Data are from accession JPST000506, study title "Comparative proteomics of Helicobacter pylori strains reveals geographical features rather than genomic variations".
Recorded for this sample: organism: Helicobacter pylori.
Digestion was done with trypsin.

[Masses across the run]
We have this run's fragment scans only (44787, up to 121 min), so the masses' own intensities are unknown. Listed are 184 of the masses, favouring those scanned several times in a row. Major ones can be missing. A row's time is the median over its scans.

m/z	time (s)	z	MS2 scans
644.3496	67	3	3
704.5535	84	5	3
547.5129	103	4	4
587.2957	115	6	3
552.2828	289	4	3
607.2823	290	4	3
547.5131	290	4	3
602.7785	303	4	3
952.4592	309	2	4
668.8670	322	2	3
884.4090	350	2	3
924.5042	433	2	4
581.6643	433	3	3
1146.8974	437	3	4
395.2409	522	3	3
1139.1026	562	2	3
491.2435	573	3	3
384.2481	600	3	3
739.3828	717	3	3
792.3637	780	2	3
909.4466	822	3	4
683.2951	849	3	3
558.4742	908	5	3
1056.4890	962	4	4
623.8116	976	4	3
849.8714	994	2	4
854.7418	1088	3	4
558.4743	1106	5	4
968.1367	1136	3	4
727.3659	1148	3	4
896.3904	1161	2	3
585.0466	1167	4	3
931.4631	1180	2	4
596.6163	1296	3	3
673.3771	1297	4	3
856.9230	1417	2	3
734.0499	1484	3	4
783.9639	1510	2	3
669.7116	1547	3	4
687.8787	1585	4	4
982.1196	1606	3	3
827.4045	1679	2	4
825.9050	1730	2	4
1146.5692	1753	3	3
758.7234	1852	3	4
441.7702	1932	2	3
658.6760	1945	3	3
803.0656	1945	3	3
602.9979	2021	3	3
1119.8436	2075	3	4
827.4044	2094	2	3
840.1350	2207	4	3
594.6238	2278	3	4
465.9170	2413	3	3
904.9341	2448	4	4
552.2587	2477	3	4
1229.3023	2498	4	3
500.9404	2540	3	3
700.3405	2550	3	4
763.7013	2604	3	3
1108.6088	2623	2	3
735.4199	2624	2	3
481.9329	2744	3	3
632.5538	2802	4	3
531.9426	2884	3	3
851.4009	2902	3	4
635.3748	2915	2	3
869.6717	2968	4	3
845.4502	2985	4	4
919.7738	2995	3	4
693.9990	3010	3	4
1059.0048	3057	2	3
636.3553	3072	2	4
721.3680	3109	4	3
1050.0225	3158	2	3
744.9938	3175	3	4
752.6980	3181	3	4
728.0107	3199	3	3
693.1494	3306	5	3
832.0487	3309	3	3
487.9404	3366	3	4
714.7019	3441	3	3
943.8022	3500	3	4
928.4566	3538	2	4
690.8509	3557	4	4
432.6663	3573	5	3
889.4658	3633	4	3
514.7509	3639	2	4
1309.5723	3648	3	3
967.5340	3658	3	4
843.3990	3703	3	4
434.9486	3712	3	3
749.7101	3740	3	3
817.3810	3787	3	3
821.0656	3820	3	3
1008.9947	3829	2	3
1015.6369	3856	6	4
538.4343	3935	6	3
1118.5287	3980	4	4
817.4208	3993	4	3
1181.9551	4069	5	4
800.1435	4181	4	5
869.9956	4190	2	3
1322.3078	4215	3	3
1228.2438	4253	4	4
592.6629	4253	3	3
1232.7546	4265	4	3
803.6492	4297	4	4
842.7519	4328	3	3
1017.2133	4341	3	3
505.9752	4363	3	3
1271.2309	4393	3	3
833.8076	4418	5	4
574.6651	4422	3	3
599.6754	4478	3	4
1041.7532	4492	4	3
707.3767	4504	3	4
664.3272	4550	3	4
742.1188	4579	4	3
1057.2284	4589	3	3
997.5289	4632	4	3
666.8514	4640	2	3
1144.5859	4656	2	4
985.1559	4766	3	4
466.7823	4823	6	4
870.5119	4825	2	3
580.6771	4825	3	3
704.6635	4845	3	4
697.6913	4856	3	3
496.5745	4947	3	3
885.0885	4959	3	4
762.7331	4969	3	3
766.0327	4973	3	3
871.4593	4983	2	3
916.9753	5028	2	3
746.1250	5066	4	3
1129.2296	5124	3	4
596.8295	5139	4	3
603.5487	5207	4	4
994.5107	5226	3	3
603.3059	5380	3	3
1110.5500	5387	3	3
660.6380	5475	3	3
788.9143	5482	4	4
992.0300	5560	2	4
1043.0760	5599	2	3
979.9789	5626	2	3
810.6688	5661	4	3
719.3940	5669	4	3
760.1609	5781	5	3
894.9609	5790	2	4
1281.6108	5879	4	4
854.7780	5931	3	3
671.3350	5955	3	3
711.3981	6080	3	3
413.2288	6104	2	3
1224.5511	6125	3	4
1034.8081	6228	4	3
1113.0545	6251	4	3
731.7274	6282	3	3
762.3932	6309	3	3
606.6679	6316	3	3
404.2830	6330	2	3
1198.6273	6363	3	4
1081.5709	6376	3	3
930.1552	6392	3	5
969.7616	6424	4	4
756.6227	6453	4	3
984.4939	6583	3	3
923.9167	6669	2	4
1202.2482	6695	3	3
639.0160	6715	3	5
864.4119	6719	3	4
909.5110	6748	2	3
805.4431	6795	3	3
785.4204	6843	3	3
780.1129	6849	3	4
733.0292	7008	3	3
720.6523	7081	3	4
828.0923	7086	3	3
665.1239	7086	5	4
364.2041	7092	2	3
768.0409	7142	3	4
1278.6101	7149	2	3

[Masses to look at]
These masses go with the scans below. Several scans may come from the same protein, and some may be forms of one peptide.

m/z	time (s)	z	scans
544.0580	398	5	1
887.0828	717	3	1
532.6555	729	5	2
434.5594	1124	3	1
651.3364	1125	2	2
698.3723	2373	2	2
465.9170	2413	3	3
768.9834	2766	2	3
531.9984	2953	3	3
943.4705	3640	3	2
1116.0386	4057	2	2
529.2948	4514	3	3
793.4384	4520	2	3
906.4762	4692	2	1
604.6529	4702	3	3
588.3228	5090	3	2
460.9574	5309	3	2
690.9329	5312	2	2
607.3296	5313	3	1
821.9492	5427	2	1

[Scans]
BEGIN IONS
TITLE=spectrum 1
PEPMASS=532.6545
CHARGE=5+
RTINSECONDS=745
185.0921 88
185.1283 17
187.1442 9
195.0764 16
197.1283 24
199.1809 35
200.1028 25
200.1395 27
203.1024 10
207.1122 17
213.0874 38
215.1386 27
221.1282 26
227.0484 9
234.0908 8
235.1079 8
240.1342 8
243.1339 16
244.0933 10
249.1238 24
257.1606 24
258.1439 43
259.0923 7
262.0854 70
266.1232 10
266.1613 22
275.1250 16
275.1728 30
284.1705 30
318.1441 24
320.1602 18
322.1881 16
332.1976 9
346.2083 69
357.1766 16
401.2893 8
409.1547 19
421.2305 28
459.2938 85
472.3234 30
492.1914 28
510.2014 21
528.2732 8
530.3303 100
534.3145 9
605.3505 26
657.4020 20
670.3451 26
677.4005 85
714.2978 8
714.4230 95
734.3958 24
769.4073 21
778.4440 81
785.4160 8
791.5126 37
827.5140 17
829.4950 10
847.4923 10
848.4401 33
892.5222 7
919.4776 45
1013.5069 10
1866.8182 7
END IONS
Ranked matches:
1. TC[Carbamidomethyl]FTADATGHTMLYAVANEALHHK | good, 90%
Annotation: 284.1705 -> y2, 421.2305 -> y3, 534.3145 -> y4, 605.3505 -> y5, 734.3958 -> y6, 848.4401 -> y7, 919.4776 -> y8, 262.0854 -> b2, 409.1547 -> b3, 510.2014 -> b4, 266.1613 -> y2-H2O, 492.1914 -> b4-H2O, 234.0908 -> a2

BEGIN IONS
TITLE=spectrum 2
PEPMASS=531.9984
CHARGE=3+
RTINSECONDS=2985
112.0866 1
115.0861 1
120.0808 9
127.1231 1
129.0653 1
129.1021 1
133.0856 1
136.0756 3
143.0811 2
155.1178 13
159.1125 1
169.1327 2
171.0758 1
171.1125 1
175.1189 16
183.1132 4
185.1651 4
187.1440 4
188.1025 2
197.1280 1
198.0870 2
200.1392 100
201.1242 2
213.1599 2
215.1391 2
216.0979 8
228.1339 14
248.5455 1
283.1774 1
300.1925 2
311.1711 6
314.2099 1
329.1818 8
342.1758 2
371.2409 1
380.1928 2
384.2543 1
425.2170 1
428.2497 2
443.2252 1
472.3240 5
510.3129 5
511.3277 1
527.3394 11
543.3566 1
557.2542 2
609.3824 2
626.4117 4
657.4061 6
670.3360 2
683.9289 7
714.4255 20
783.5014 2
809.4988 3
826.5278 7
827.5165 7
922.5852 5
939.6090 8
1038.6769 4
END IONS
Ranked matches:
1. [Carbamidomethyl]-GLNTIVLSLVPVRR | fair, 65%
2. anything else | speculative, 35%
Annotation: 175.1189 -> y1, 527.3394 -> y4, 626.4117 -> y5, 826.5278 -> y7, 939.6090 -> y8, 1038.6769 -> y9, 683.9289 -> y12++, 228.1339 -> b2, 342.1758 -> b3, 443.2252 -> b4, 510.3129 -> y4-NH3, 609.3824 -> y5-NH3, 809.4988 -> y7-NH3, 922.5852 -> y8-NH3, 511.3277 -> y9-NH3++, 425.2170 -> b4-H2O, 200.1392 -> a2, 169.1327 -> internal-VP-CO, 183.1132 -> internal-LS-H2O, 185.1651 -> internal-IV-CO, 187.1440 -> internal-TI-CO, 188.1025 -> internal-NT-CO, 197.1280 -> internal-VP, 198.0870 -> internal-NT-H2O, 201.1242 -> internal-LS, 213.1599 -> internal-IV, 215.1391 -> internal-TI, 216.0979 -> internal-NT, 300.1925 -> internal-VLS, 311.1711 -> internal-LNT-H2O, 314.2099 -> internal-TIV, 329.1818 -> internal-LNT, 428.2497 -> internal-NTIV, 112.0866 -> immonium R-NH3

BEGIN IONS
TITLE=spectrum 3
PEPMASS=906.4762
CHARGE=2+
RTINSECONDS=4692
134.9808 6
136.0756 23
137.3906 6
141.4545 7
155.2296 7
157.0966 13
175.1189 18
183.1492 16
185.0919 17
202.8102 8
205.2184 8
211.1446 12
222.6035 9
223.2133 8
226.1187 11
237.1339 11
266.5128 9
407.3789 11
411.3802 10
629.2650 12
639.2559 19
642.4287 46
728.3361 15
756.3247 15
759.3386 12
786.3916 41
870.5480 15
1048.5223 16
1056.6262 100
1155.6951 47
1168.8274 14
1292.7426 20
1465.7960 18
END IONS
Ranked matches:
1. SPYGDHVWLDIAILGR | good, 90%
Annotation: 175.1189 -> y1, 642.4287 -> y6, 870.5480 -> y8, 1056.6262 -> y9, 1155.6951 -> y10, 1292.7426 -> y11, 185.0919 -> b2, 756.3247 -> b7, 639.2559 -> b6-H2O, 157.0966 -> a2, 728.3361 -> a7, 237.1339 -> internal-HV, 136.0756 -> immonium Y

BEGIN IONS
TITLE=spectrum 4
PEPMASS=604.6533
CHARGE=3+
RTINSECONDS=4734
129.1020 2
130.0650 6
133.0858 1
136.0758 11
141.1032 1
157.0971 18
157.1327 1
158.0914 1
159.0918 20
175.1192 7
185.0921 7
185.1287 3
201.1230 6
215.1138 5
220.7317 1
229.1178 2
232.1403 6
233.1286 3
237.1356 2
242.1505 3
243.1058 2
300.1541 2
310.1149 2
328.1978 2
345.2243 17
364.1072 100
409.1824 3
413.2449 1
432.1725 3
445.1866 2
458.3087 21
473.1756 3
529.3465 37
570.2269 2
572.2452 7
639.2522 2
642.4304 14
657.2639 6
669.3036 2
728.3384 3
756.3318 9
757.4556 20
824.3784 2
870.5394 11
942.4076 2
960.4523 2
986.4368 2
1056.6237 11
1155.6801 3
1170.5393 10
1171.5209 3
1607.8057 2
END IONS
Same neutral mass as scan 3, in a different charge state. Recurring here: scan 3's b2, b7, y1, y6, y8, y9 and y10.
Ranked matches:
1. SPYGDHVWLDIAILGR | firm, 99%
Annotation: 175.1192 -> y1, 232.1403 -> y2, 345.2243 -> y3, 458.3087 -> y4, 529.3465 -> y5, 642.4304 -> y6, 757.4556 -> y7, 870.5394 -> y8, 1056.6237 -> y9, 1155.6801 -> y10, 185.0921 -> b2, 657.2639 -> b6, 756.3318 -> b7, 942.4076 -> b8, 158.0914 -> y1-NH3, 215.1138 -> y2-NH3, 328.1978 -> y3-NH3, 639.2522 -> b6-H2O, 157.0971 -> a2, 728.3384 -> a7, 157.1327 -> internal-IA-CO, 185.1287 -> internal-IA, 201.1230 -> internal-LD-CO, 229.1178 -> internal-LD, 237.1356 -> internal-HV, 300.1541 -> internal-DIA, 310.1149 -> internal-GDH, 409.1824 -> internal-GDHV, 473.1756 -> internal-YGDH, 570.2269 -> internal-PYGDH, 669.3036 -> internal-PYGDHV, 136.0758 -> immonium Y, 159.0918 -> immonium W

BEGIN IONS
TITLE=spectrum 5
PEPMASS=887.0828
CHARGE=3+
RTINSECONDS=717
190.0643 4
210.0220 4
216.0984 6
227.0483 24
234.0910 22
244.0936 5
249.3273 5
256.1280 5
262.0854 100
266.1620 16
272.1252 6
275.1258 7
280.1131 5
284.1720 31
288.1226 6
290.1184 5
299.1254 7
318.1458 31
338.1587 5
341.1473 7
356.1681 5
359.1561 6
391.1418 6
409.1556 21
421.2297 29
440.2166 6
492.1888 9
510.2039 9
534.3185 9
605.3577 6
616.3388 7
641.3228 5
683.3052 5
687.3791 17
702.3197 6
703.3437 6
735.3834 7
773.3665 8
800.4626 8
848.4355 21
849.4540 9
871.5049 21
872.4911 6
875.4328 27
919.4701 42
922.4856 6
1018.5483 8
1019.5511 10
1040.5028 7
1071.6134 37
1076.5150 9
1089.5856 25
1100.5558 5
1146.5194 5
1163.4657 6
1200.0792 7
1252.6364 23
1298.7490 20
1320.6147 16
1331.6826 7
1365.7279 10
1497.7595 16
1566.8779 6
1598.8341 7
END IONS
The same neutral mass as scan 1, in a different charge state and at about the same time. The peaks in common include that scan's b3, b4, y2, y3, y4, y5, y7 and y8.
Ranked matches:
1. TC[Carbamidomethyl]FTADATGHTMLYAVANEALHHK | firm, 99%
Annotation: 284.1720 -> y2, 421.2297 -> y3, 534.3185 -> y4, 605.3577 -> y5, 848.4355 -> y7, 919.4701 -> y8, 1018.5483 -> y9, 1089.5856 -> y10, 1252.6364 -> y11, 1365.7279 -> y12, 262.0854 -> b2, 409.1556 -> b3, 510.2039 -> b4, 1163.4657 -> b11, 266.1620 -> y2-H2O, 391.1418 -> b3-H2O, 492.1888 -> b4-H2O, 234.0910 -> a2, 216.0984 -> internal-NE-CO, 244.0936 -> internal-NE, 275.1258 -> internal-HH, 359.1561 -> internal-TADA, 1019.5511 -> y9 isotope

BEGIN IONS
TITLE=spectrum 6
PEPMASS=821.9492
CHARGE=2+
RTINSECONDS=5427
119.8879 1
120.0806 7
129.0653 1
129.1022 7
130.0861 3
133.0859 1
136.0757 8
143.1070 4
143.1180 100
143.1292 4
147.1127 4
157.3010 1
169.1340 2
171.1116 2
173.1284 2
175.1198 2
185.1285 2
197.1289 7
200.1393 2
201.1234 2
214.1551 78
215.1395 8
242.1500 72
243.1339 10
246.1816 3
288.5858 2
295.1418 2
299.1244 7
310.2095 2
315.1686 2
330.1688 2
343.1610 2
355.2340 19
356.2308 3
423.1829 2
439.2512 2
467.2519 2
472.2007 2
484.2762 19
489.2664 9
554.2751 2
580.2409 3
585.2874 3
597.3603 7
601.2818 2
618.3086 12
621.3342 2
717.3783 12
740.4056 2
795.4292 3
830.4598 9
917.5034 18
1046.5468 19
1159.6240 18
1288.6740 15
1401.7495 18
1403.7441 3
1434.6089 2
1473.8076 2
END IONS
Ranked matches:
1. [Carbamidomethyl]-LALELESLVENEVK | good, 85%
2. anything else | speculative, 15%
Annotation: 147.1127 -> y1, 246.1816 -> y2, 489.2664 -> y4, 618.3086 -> y5, 717.3783 -> y6, 830.4598 -> y7, 1159.6240 -> y10, 1288.6740 -> y11, 1401.7495 -> y12, 171.1116 -> b1, 242.1500 -> b2, 355.2340 -> b3, 484.2762 -> b4, 597.3603 -> b5, 129.1022 -> y1-H2O, 130.0861 -> y1-NH3, 601.2818 -> y5-NH3, 795.4292 -> b7-H2O, 143.1180 -> a1, 214.1551 -> a2, 173.1284 -> internal-SL-CO, 185.1285 -> internal-AL, 201.1234 -> internal-SL, 215.1395 -> internal-LE-CO, 243.1339 -> internal-LE, 330.1688 -> internal-LES, 343.1610 -> internal-VEN, 472.2007 -> internal-VENE

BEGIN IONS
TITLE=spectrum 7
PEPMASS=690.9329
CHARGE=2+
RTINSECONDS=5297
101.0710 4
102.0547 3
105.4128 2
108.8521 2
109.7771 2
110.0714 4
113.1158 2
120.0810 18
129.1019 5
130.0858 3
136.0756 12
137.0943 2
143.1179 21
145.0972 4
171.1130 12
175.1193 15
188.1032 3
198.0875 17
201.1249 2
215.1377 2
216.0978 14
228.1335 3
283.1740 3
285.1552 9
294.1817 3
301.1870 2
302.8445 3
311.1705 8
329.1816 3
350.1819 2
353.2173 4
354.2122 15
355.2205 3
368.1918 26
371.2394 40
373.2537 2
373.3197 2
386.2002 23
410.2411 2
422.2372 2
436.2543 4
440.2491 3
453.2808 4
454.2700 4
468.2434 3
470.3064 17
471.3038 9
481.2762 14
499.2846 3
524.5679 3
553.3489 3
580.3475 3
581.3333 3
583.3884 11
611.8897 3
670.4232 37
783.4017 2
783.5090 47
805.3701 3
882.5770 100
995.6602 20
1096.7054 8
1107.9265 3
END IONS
Ranked matches:
1. GLNTIVLSLVPVR | firm, 99%
Annotation: 175.1193 -> y1, 371.2394 -> y3, 470.3064 -> y4, 583.3884 -> y5, 670.4232 -> y6, 783.5090 -> y7, 882.5770 -> y8, 995.6602 -> y9, 1096.7054 -> y10, 171.1130 -> b2, 285.1552 -> b3, 386.2002 -> b4, 499.2846 -> b5, 354.2122 -> y3-NH3, 453.2808 -> y4-NH3, 368.1918 -> b4-H2O, 481.2762 -> b5-H2O, 580.3475 -> b6-H2O, 581.3333 -> b6-NH3, 143.1179 -> a2, 188.1032 -> internal-NT-CO, 198.0875 -> internal-NT-H2O, 201.1249 -> internal-LS, 215.1377 -> internal-TI, 216.0978 -> internal-NT, 228.1335 -> internal-LN, 311.1705 -> internal-LNT-H2O, 329.1816 -> internal-LNT

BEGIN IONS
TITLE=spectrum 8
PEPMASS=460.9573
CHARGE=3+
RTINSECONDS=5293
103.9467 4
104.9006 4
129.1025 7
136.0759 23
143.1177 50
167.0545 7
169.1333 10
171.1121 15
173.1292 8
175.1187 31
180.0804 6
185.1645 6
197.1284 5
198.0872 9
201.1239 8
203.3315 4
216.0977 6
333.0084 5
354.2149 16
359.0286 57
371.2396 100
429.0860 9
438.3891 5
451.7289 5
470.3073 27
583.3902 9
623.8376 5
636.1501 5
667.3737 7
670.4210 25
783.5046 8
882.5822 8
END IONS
The same neutral mass as scan 7, in a different charge state and at about the same time. The peaks in common include that scan's b2, y1, y3, y4, y5, y6, y7 and y8.
Ranked matches:
1. GLNTIVLSLVPVR | firm, 99%
Annotation: 175.1187 -> y1, 371.2396 -> y3, 470.3073 -> y4, 583.3902 -> y5, 670.4210 -> y6, 783.5046 -> y7, 882.5822 -> y8, 171.1121 -> b2, 354.2149 -> y3-NH3, 143.1177 -> a2, 169.1333 -> internal-VP-CO, 173.1292 -> internal-LS-CO, 197.1284 -> internal-VP, 198.0872 -> internal-NT-H2O, 201.1239 -> internal-LS, 216.0977 -> internal-NT

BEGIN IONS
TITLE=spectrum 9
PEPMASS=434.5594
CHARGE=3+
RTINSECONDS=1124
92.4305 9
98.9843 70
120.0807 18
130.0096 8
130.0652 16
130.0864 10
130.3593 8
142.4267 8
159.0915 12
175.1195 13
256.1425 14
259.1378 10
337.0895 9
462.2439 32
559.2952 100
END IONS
Ranked matches:
1. ELASWGVPWTR | good, 90%
Annotation: 175.1195 -> y1, 462.2439 -> y3, 559.2952 -> y4, 259.1378 -> y2-NH3, 159.0915 -> immonium W

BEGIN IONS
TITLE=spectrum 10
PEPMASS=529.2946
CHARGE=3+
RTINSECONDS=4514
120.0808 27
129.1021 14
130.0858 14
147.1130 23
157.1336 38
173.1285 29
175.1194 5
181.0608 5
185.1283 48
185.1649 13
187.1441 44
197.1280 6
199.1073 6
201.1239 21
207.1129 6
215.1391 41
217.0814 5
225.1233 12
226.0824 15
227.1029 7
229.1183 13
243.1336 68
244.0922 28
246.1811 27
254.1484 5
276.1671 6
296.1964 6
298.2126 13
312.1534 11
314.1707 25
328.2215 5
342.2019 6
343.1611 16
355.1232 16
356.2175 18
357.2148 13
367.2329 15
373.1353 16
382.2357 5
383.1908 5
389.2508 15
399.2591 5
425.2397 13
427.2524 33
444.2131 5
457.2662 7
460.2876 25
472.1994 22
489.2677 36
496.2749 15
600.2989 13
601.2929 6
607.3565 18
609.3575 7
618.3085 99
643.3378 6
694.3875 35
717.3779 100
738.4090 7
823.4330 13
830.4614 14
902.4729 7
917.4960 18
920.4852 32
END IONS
Against scan 6, this peptide measures about 57.02 Da lighter. Recurring here: scan 6's y1, y2, y4, y5, y6 and y7. Shifted by that mass: scan 6's b2 to 185.1283, b3 to 298.2126, b4 to 427.2524.
Ranked matches:
1. LALELESLVENEVK | firm, 99%
Annotation: 147.1130 -> y1, 246.1811 -> y2, 489.2677 -> y4, 618.3085 -> y5, 717.3779 -> y6, 830.4614 -> y7, 917.4960 -> y8, 185.1283 -> b2, 298.2126 -> b3, 427.2524 -> b4, 129.1021 -> y1-H2O, 130.0858 -> y1-NH3, 357.2148 -> y3-H2O, 600.2989 -> y5-H2O, 738.4090 -> b7-H2O, 157.1336 -> a2, 399.2591 -> a4, 173.1285 -> internal-SL-CO, 201.1239 -> internal-SL, 215.1391 -> internal-LE-CO, 217.0814 -> internal-ES, 225.1233 -> internal-LE-H2O, 226.0824 -> internal-EN-H2O, 229.1183 -> internal-VE, 243.1336 -> internal-LE, 244.0922 -> internal-EN, 314.1707 -> internal-ALE, 342.2019 -> internal-LVE, 343.1611 -> internal-VEN, 355.1232 -> internal-ENE-H2O, 356.2175 -> internal-LEL, 373.1353 -> internal-ENE

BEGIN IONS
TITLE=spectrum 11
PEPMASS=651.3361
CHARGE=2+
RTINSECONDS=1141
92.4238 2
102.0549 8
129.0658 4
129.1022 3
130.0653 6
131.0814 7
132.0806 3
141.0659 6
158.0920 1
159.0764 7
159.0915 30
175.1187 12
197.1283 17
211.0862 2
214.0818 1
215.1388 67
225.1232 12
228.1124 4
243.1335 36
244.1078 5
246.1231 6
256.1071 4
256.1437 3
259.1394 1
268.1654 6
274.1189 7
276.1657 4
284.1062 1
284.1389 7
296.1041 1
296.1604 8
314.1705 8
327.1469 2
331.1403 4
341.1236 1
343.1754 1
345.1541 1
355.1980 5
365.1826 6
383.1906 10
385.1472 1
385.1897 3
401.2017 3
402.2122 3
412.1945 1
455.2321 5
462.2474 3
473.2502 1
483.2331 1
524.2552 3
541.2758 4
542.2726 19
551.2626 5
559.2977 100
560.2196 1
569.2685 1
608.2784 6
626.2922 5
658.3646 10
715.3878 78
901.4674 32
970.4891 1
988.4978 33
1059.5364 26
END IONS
Same neutral mass as scan 9, at another charge and at about the same time. Shared peaks include that scan's y1, y3 and y4.
Ranked matches:
1. ELASWGVPWTR | firm, 99%
Annotation: 175.1187 -> y1, 276.1657 -> y2, 462.2474 -> y3, 559.2977 -> y4, 658.3646 -> y5, 715.3878 -> y6, 901.4674 -> y7, 988.4978 -> y8, 1059.5364 -> y9, 243.1335 -> b2, 314.1705 -> b3, 401.2017 -> b4, 158.0920 -> y1-NH3, 259.1394 -> y2-NH3, 542.2726 -> y4-NH3, 970.4891 -> y8-H2O, 225.1232 -> b2-H2O, 296.1604 -> b3-H2O, 383.1906 -> b4-H2O, 569.2685 -> b5-H2O, 626.2922 -> b6-H2O, 102.0549 -> a1, 215.1388 -> a2, 131.0814 -> internal-AS-CO, 141.0659 -> internal-AS-H2O, 159.0764 -> internal-AS, 197.1283 -> internal-VP, 244.1078 -> internal-WG, 246.1231 -> internal-SW-CO, 256.1071 -> internal-SW-H2O, 256.1437 -> internal-PW-CO, 274.1189 -> internal-SW, 284.1389 -> internal-PW, 327.1469 -> internal-ASW-H2O, 331.1403 -> internal-SWG, 343.1754 -> internal-WGV, 345.1541 -> internal-ASW, 159.0915 -> immonium W

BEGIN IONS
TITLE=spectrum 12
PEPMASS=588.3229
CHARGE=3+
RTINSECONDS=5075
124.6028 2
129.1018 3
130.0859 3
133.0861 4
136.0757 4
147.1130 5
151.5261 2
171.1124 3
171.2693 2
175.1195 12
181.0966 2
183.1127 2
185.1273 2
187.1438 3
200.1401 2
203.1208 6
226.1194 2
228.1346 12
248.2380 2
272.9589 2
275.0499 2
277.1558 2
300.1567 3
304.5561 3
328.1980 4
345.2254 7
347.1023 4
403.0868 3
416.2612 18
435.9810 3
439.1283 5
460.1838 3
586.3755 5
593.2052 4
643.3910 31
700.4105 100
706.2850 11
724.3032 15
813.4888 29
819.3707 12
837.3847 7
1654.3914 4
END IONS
Ranked matches:
1. ITYC[Carbamidomethyl]DALIIGGGLAGLR | firm, 99%
Annotation: 175.1195 -> y1, 345.2254 -> y3, 416.2612 -> y4, 586.3755 -> y6, 643.3910 -> y7, 700.4105 -> y8, 813.4888 -> y9, 724.3032 -> b6, 837.3847 -> b7, 328.1980 -> y3-NH3, 706.2850 -> b6-H2O, 819.3707 -> b7-H2O, 187.1438 -> a2, 171.1124 -> internal-IG, 185.1273 -> internal-AL, 228.1346 -> internal-IGG, 300.1567 -> internal-DAL, 347.1023 -> internal-C[Carbamidomethyl]DA, 439.1283 -> internal-YC[Carbamidomethyl]D, 460.1838 -> internal-C[Carbamidomethyl]DAL, 136.0757 -> immonium Y

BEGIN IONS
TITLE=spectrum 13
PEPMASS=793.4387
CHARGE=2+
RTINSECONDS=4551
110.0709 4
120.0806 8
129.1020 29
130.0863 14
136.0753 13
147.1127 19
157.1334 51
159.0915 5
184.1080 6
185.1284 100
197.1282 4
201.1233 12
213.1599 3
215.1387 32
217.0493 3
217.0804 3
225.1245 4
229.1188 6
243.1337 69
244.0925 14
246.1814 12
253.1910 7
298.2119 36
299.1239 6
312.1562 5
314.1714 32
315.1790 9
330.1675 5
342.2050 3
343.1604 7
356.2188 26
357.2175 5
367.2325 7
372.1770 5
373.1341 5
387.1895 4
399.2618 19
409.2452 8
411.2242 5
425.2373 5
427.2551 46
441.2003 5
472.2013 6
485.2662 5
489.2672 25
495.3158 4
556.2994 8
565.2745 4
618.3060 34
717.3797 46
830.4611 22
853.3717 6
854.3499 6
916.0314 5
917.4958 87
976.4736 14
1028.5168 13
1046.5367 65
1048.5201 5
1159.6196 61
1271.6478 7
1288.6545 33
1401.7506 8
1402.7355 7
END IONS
Same neutral mass as scan 10, at another charge. The peaks in common include scan 10's b4, y1, y2, y4, y5, y6, y7 and y8.
Ranked matches:
1. LALELESLVENEVK | firm, 99%
Annotation: 147.1127 -> y1, 246.1814 -> y2, 489.2672 -> y4, 618.3060 -> y5, 717.3797 -> y6, 830.4611 -> y7, 917.4958 -> y8, 1046.5367 -> y9, 1159.6196 -> y10, 1288.6545 -> y11, 1401.7506 -> y12, 185.1284 -> b2, 298.2119 -> b3, 427.2551 -> b4, 129.1020 -> y1-H2O, 130.0863 -> y1-NH3, 357.2175 -> y3-H2O, 1028.5168 -> y9-H2O, 1271.6478 -> y11-NH3, 409.2452 -> b4-H2O, 157.1334 -> a2, 399.2618 -> a4, 201.1233 -> internal-SL, 213.1599 -> internal-LV, 215.1387 -> internal-LE-CO, 217.0804 -> internal-ES, 225.1245 -> internal-LE-H2O, 229.1188 -> internal-VE, 243.1337 -> internal-LE, 244.0925 -> internal-EN, 312.1562 -> internal-LES-H2O, 314.1714 -> internal-ALE, 330.1675 -> internal-LES, 342.2050 -> internal-LVE, 343.1604 -> internal-VEN, 356.2188 -> internal-LEL, 372.1770 -> internal-ELE, 373.1341 -> internal-ENE, 472.2013 -> internal-VENE

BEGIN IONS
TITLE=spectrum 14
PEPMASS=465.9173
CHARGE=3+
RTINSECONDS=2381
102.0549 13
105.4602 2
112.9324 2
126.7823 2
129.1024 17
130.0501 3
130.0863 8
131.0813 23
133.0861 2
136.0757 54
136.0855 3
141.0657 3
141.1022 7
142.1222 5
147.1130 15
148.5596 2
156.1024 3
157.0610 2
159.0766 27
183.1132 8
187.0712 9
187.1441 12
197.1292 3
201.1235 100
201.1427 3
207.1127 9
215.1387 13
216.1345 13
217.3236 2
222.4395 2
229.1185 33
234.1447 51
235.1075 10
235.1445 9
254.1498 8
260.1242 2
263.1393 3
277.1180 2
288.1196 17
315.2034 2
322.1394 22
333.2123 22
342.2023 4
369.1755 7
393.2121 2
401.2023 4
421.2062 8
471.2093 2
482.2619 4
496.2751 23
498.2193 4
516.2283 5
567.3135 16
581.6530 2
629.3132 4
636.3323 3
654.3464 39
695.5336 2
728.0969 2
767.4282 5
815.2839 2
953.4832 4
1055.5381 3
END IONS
Ranked matches:
1. DLITGEISAYVSK | firm, 99%
Annotation: 147.1130 -> y1, 234.1447 -> y2, 333.2123 -> y3, 496.2751 -> y4, 567.3135 -> y5, 654.3464 -> y6, 767.4282 -> y7, 229.1185 -> b2, 342.2023 -> b3, 629.3132 -> b6, 129.1024 -> y1-H2O, 130.0863 -> y1-NH3, 216.1345 -> y2-H2O, 315.2034 -> y3-H2O, 636.3323 -> y6-H2O, 482.2619 -> b5-H2O, 201.1235 -> a2, 131.0813 -> internal-TG-CO, 141.0657 -> internal-TG-H2O, 159.0766 -> internal-TG, 187.0712 -> internal-GE, 187.1441 -> internal-IT-CO, 197.1292 -> internal-IT-H2O, 207.1127 -> internal-AY-CO, 215.1387 -> internal-IT, 235.1075 -> internal-AY, 235.1445 -> internal-YV-CO, 263.1393 -> internal-YV, 288.1196 -> internal-TGE, 322.1394 -> internal-SAY, 401.2023 -> internal-ITGE, 421.2062 -> internal-SAYV, 102.0549 -> immonium E, 136.0757 -> immonium Y

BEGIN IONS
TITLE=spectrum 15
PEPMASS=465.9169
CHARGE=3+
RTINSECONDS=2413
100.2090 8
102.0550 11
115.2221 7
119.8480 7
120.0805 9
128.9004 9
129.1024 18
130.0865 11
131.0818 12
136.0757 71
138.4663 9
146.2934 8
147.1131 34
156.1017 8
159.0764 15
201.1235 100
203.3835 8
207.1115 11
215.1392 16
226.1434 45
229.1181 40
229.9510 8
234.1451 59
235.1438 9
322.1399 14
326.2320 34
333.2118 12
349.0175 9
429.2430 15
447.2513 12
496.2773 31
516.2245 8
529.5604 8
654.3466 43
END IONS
The same precursor as scan 14. Shared peaks include scan 14's b2, y1, y2, y3, y4 and y6.
Ranked matches:
1. DLITGEISAYVSK | firm, 99%
Annotation: 147.1131 -> y1, 234.1451 -> y2, 333.2118 -> y3, 496.2773 -> y4, 654.3466 -> y6, 229.1181 -> b2, 129.1024 -> y1-H2O, 130.0865 -> y1-NH3, 201.1235 -> a2, 131.0818 -> internal-TG-CO, 159.0764 -> internal-TG, 215.1392 -> internal-IT, 322.1399 -> internal-SAY, 102.0550 -> immonium E, 136.0757 -> immonium Y

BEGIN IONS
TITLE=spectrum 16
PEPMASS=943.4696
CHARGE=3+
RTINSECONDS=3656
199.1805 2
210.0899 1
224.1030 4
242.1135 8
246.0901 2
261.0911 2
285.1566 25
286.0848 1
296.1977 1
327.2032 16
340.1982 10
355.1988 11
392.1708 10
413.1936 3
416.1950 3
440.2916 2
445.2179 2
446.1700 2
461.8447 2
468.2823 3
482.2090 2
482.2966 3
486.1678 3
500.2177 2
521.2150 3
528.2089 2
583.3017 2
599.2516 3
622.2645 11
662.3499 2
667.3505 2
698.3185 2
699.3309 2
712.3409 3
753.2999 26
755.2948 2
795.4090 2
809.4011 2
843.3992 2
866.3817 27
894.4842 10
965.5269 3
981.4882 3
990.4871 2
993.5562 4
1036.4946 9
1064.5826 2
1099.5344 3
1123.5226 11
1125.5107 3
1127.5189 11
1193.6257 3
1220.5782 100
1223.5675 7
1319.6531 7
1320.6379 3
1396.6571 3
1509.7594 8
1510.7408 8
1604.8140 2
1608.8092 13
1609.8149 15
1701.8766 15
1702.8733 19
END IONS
Ranked matches:
1. LGNMEAVQFHPTALVPSGILMTEGC[Carbamidomethyl]R | firm, 99%
Annotation: 392.1708 -> y3, 521.2150 -> y4, 622.2645 -> y5, 753.2999 -> y6, 866.3817 -> y7, 1036.4946 -> y9, 1123.5226 -> y10, 1220.5782 -> y11, 1319.6531 -> y12, 1604.8140 -> y15, 1701.8766 -> y16, 285.1566 -> b3, 416.1950 -> b4, 843.3992 -> b8, 990.4871 -> b9, 1127.5189 -> b10, 1396.6571 -> b13, 1509.7594 -> b14, 1608.8092 -> b15, 1320.6379 -> y24-H2O++, 528.2089 -> b5-NH3, 599.2516 -> b6-NH3, 698.3185 -> b7-NH3, 1099.5344 -> a10, 224.1030 -> internal-PSG-H2O, 242.1135 -> internal-PSG, 246.0901 -> internal-NM, 261.0911 -> internal-ME, 355.1988 -> internal-PSGI, 413.1936 -> internal-QFH, 446.1700 -> internal-NMEA, 468.2823 -> internal-PSGIL, 482.2966 -> internal-PTALV, 1609.8149 -> b15 isotope, 1702.8733 -> y16 isotope

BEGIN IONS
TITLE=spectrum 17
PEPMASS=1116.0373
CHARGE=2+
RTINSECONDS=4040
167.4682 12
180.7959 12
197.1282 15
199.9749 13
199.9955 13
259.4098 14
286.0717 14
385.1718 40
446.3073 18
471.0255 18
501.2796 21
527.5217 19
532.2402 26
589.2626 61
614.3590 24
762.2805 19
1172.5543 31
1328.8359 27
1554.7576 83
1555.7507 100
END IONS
Ranked matches: no peptide assigned

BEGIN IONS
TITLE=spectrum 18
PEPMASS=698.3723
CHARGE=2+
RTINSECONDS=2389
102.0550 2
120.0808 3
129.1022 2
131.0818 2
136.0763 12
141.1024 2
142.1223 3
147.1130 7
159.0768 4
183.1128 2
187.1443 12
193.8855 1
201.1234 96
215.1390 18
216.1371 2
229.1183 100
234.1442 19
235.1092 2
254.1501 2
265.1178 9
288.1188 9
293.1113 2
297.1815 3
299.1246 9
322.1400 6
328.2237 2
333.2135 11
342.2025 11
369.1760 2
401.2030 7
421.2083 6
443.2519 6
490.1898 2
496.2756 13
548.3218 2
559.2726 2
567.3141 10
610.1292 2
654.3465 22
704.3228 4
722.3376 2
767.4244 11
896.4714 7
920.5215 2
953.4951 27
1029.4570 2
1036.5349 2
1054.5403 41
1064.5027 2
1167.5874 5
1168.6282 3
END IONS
Same neutral mass as scan 14, in a different charge state and at about the same time. Recurring here: scan 14's b3, y1, y2, y3, y4, y5, y6 and y7.
Ranked matches:
1. DLITGEISAYVSK | firm, 99%
Annotation: 147.1130 -> y1, 234.1442 -> y2, 333.2135 -> y3, 496.2756 -> y4, 567.3141 -> y5, 654.3465 -> y6, 767.4244 -> y7, 896.4714 -> y8, 953.4951 -> y9, 1054.5403 -> y10, 229.1183 -> b2, 342.2025 -> b3, 443.2519 -> b4, 129.1022 -> y1-H2O, 216.1371 -> y2-H2O, 1036.5349 -> y10-H2O, 201.1234 -> a2, 131.0818 -> internal-TG-CO, 159.0768 -> internal-TG, 187.1443 -> internal-IT-CO, 215.1390 -> internal-IT, 235.1092 -> internal-AY, 288.1188 -> internal-TGE, 322.1400 -> internal-SAY, 328.2237 -> internal-LIT, 401.2030 -> internal-ITGE, 421.2083 -> internal-SAYV, 102.0550 -> immonium E, 136.0763 -> immonium Y

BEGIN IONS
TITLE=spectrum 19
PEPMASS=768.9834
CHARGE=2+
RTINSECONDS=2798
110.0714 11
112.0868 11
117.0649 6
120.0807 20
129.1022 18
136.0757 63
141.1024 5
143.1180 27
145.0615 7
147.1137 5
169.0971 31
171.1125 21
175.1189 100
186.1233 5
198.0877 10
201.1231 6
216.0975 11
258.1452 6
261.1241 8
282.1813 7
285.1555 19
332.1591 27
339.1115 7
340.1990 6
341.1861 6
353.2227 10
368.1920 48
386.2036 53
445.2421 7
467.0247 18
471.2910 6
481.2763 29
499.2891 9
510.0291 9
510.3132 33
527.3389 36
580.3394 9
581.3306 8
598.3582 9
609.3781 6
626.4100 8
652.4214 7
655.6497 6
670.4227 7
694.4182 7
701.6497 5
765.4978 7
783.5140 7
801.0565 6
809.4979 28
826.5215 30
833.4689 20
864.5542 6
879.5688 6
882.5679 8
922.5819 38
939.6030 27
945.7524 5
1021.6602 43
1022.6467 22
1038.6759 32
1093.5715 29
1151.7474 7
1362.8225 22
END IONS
Against scan 7, the neutral mass is about 156.10 Da heavier. Recurring here: that scan's b2, b3, b4, b5 and y1. Shifted by that mass: scan 7's y3 to 527.3389 (y4 here), y4 to 626.4100 (y5 here), y6 to 826.5215 (y7 here), y7 to 939.6030 (y8 here), y8 to 1038.6759 (y9 here).
Ranked matches:
1. GLNTIVLSLVPVRR | firm, 99%
Annotation: 175.1189 -> y1, 527.3389 -> y4, 626.4100 -> y5, 826.5215 -> y7, 939.6030 -> y8, 1038.6759 -> y9, 1151.7474 -> y10, 171.1125 -> b2, 285.1555 -> b3, 386.2036 -> b4, 499.2891 -> b5, 598.3582 -> b6, 1362.8225 -> b13, 510.3132 -> y4-NH3, 609.3781 -> y5-NH3, 809.4979 -> y7-NH3, 922.5819 -> y8-NH3, 1021.6602 -> y9-NH3, 368.1920 -> b4-H2O, 481.2763 -> b5-H2O, 580.3394 -> b6-H2O, 581.3306 -> b6-NH3, 694.4182 -> b7-NH3, 143.1180 -> a2, 471.2910 -> a5, 198.0877 -> internal-NT-H2O, 201.1231 -> internal-LS, 216.0975 -> internal-NT, 112.0868 -> immonium R-NH3

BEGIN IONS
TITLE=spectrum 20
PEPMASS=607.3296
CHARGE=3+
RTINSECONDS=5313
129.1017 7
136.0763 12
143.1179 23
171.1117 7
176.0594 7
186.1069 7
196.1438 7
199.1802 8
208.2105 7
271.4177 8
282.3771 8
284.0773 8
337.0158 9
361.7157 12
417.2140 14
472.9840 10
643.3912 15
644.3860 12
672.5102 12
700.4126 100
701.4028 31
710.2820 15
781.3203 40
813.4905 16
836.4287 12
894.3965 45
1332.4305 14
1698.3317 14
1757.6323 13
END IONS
Ranked matches:
1. [Carbamidomethyl]-ITYC[Carbamidomethyl]DALIIGGGLAGLR | tentative, 40%
2. anything else | tentative, 60%
Annotation: 643.3912 -> y7, 700.4126 -> y8, 813.4905 -> y9, 171.1117 -> b1, 710.2820 -> b5, 781.3203 -> b6, 894.3965 -> b7, 417.2140 -> b3-H2O, 143.1179 -> a1, 136.0763 -> immonium Y

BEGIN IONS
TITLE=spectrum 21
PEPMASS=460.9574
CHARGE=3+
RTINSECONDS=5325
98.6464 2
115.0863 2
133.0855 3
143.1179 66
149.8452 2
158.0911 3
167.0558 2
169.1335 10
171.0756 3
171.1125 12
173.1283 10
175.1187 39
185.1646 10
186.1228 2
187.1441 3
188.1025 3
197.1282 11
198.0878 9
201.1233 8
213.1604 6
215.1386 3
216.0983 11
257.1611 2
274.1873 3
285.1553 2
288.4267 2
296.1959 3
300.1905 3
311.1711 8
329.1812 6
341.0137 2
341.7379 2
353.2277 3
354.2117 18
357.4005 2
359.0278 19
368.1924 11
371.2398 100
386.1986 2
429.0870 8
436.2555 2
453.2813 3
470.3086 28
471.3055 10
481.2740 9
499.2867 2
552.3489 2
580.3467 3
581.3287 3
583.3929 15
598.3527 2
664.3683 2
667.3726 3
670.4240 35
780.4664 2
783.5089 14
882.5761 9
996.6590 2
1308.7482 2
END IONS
The same precursor as scan 8. Shared peaks include that scan's b2, y1, y3, y4, y5, y6, y7 and y8.
Ranked matches:
1. GLNTIVLSLVPVR | firm, 99%
Annotation: 175.1187 -> y1, 274.1873 -> y2, 371.2398 -> y3, 186.1228 -> y3++, 470.3086 -> y4, 583.3929 -> y5, 670.4240 -> y6, 783.5089 -> y7, 882.5761 -> y8, 171.1125 -> b2, 285.1553 -> b3, 386.1986 -> b4, 499.2867 -> b5, 598.3527 -> b6, 158.0911 -> y1-NH3, 353.2277 -> y3-H2O, 354.2117 -> y3-NH3, 453.2813 -> y4-NH3, 368.1924 -> b4-H2O, 481.2740 -> b5-H2O, 580.3467 -> b6-H2O, 581.3287 -> b6-NH3, 780.4664 -> b8-H2O, 143.1179 -> a2, 257.1611 -> a3, 169.1335 -> internal-VP-CO, 173.1283 -> internal-LS-CO, 185.1646 -> internal-IV-CO, 187.1441 -> internal-TI-CO, 188.1025 -> internal-NT-CO, 197.1282 -> internal-VP, 198.0878 -> internal-NT-H2O, 201.1233 -> internal-LS, 213.1604 -> internal-IV, 215.1386 -> internal-TI, 216.0983 -> internal-NT, 296.1959 -> internal-VPV, 300.1905 -> internal-VLS, 311.1711 -> internal-LNT-H2O, 329.1812 -> internal-LNT

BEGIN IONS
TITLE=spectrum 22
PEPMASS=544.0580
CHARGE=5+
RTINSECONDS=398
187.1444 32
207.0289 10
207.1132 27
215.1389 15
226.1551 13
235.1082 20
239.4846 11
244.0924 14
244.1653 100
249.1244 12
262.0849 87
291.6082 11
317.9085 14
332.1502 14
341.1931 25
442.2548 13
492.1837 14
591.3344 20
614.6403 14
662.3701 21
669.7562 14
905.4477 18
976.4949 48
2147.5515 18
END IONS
Ranked matches:
1. TC[Carbamidomethyl]FTADATGHTMLYAVANEALHH[Carbamidomethyl]K | speculative, 35%
2. anything else | fair, 65%
Annotation: 341.1931 -> y2, 591.3344 -> y4, 662.3701 -> y5, 905.4477 -> y7, 976.4949 -> y8, 262.0849 -> b2, 492.1837 -> b4-H2O

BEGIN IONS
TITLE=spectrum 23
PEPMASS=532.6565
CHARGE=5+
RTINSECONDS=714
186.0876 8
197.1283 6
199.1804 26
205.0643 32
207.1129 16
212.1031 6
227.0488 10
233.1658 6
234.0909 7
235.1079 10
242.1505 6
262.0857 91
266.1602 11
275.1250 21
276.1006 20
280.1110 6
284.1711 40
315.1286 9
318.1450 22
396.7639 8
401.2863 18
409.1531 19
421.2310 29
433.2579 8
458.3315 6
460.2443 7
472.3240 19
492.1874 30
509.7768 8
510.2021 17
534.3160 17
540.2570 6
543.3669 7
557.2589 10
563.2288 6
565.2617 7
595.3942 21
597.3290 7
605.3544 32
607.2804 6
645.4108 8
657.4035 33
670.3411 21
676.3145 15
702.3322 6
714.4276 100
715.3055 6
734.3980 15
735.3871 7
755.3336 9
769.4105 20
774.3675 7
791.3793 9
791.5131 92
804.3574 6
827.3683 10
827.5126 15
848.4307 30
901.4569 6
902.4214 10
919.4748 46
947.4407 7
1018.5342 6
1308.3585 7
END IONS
The same precursor as scan 1. Shared peaks include that scan's b4, y2, y3, y4, y5, y6, y7 and y8.
Ranked matches:
1. TC[Carbamidomethyl]FTADATGHTMLYAVANEALHHK | good, 90%
Annotation: 284.1711 -> y2, 421.2310 -> y3, 534.3160 -> y4, 605.3544 -> y5, 734.3980 -> y6, 848.4307 -> y7, 919.4748 -> y8, 460.2443 -> y8++, 1018.5342 -> y9, 509.7768 -> y9++, 262.0857 -> b2, 409.1531 -> b3, 510.2021 -> b4, 266.1602 -> y2-H2O, 901.4569 -> y8-H2O, 492.1874 -> b4-H2O, 563.2288 -> b5-H2O, 234.0909 -> a2, 242.1505 -> internal-AVA, 315.1286 -> internal-ANE

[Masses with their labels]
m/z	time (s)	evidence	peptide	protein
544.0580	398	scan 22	TC[Carbamidomethyl]FTADATGHTMLYAVANEALHH[Carbamidomethyl]K (only a guess)	frdA, if the peptide is right
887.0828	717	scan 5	TC[Carbamidomethyl]FTADATGHTMLYAVANEALHHK	frdA
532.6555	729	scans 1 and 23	TC[Carbamidomethyl]FTADATGHTMLYAVANEALHHK	frdA
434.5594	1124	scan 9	ELASWGVPWTR	frdA
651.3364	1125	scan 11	ELASWGVPWTR	frdA
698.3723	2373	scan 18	DLITGEISAYVSK	frdA
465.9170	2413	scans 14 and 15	DLITGEISAYVSK	frdA
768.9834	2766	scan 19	GLNTIVLSLVPVRR	frdA
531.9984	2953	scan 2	[Carbamidomethyl]-GLNTIVLSLVPVRR (uncertain)	frdA, if the peptide is right
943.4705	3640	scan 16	LGNMEAVQFHPTALVPSGILMTEGC[Carbamidomethyl]R	frdA
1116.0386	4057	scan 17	unlabelled	-
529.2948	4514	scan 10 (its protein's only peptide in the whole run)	LALELESLVENEVK	C4-type zinc ribbon domain-containing protein (A0AAE5NZQ6) (rests on one peptide)
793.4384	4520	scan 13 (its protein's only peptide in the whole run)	LALELESLVENEVK	C4-type zinc ribbon domain-containing protein (A0AAE5NZQ6) (rests on one peptide)
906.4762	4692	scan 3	SPYGDHVWLDIAILGR	frdA
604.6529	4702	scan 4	SPYGDHVWLDIAILGR	frdA
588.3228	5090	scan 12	ITYC[Carbamidomethyl]DALIIGGGLAGLR	frdA
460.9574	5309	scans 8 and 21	GLNTIVLSLVPVR	frdA
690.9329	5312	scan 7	GLNTIVLSLVPVR	frdA
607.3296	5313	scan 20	[Carbamidomethyl]-ITYC[Carbamidomethyl]DALIIGGGLAGLR (only a guess)	frdA, if the peptide is right
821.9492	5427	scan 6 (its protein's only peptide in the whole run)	[Carbamidomethyl]-LALELESLVENEVK	C4-type zinc ribbon domain-containing protein (A0AAE5NZQ6) (rests on one peptide)

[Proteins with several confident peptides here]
- Scans 1, 3, 4, 5, 7, 8, 9, 11, 12, 14, 15, 16, 18, 19, 21 and 23: 8 peptides of Fumarate reductase flavoprotein subunit (frdA, Q9ZMP0). These scans cover residues 3-19, 28-41, 99-109, 149-172, 198-210, 248-273 and 320-335 of its 714 residues. Scans 2, 20 and 22 may belong here too.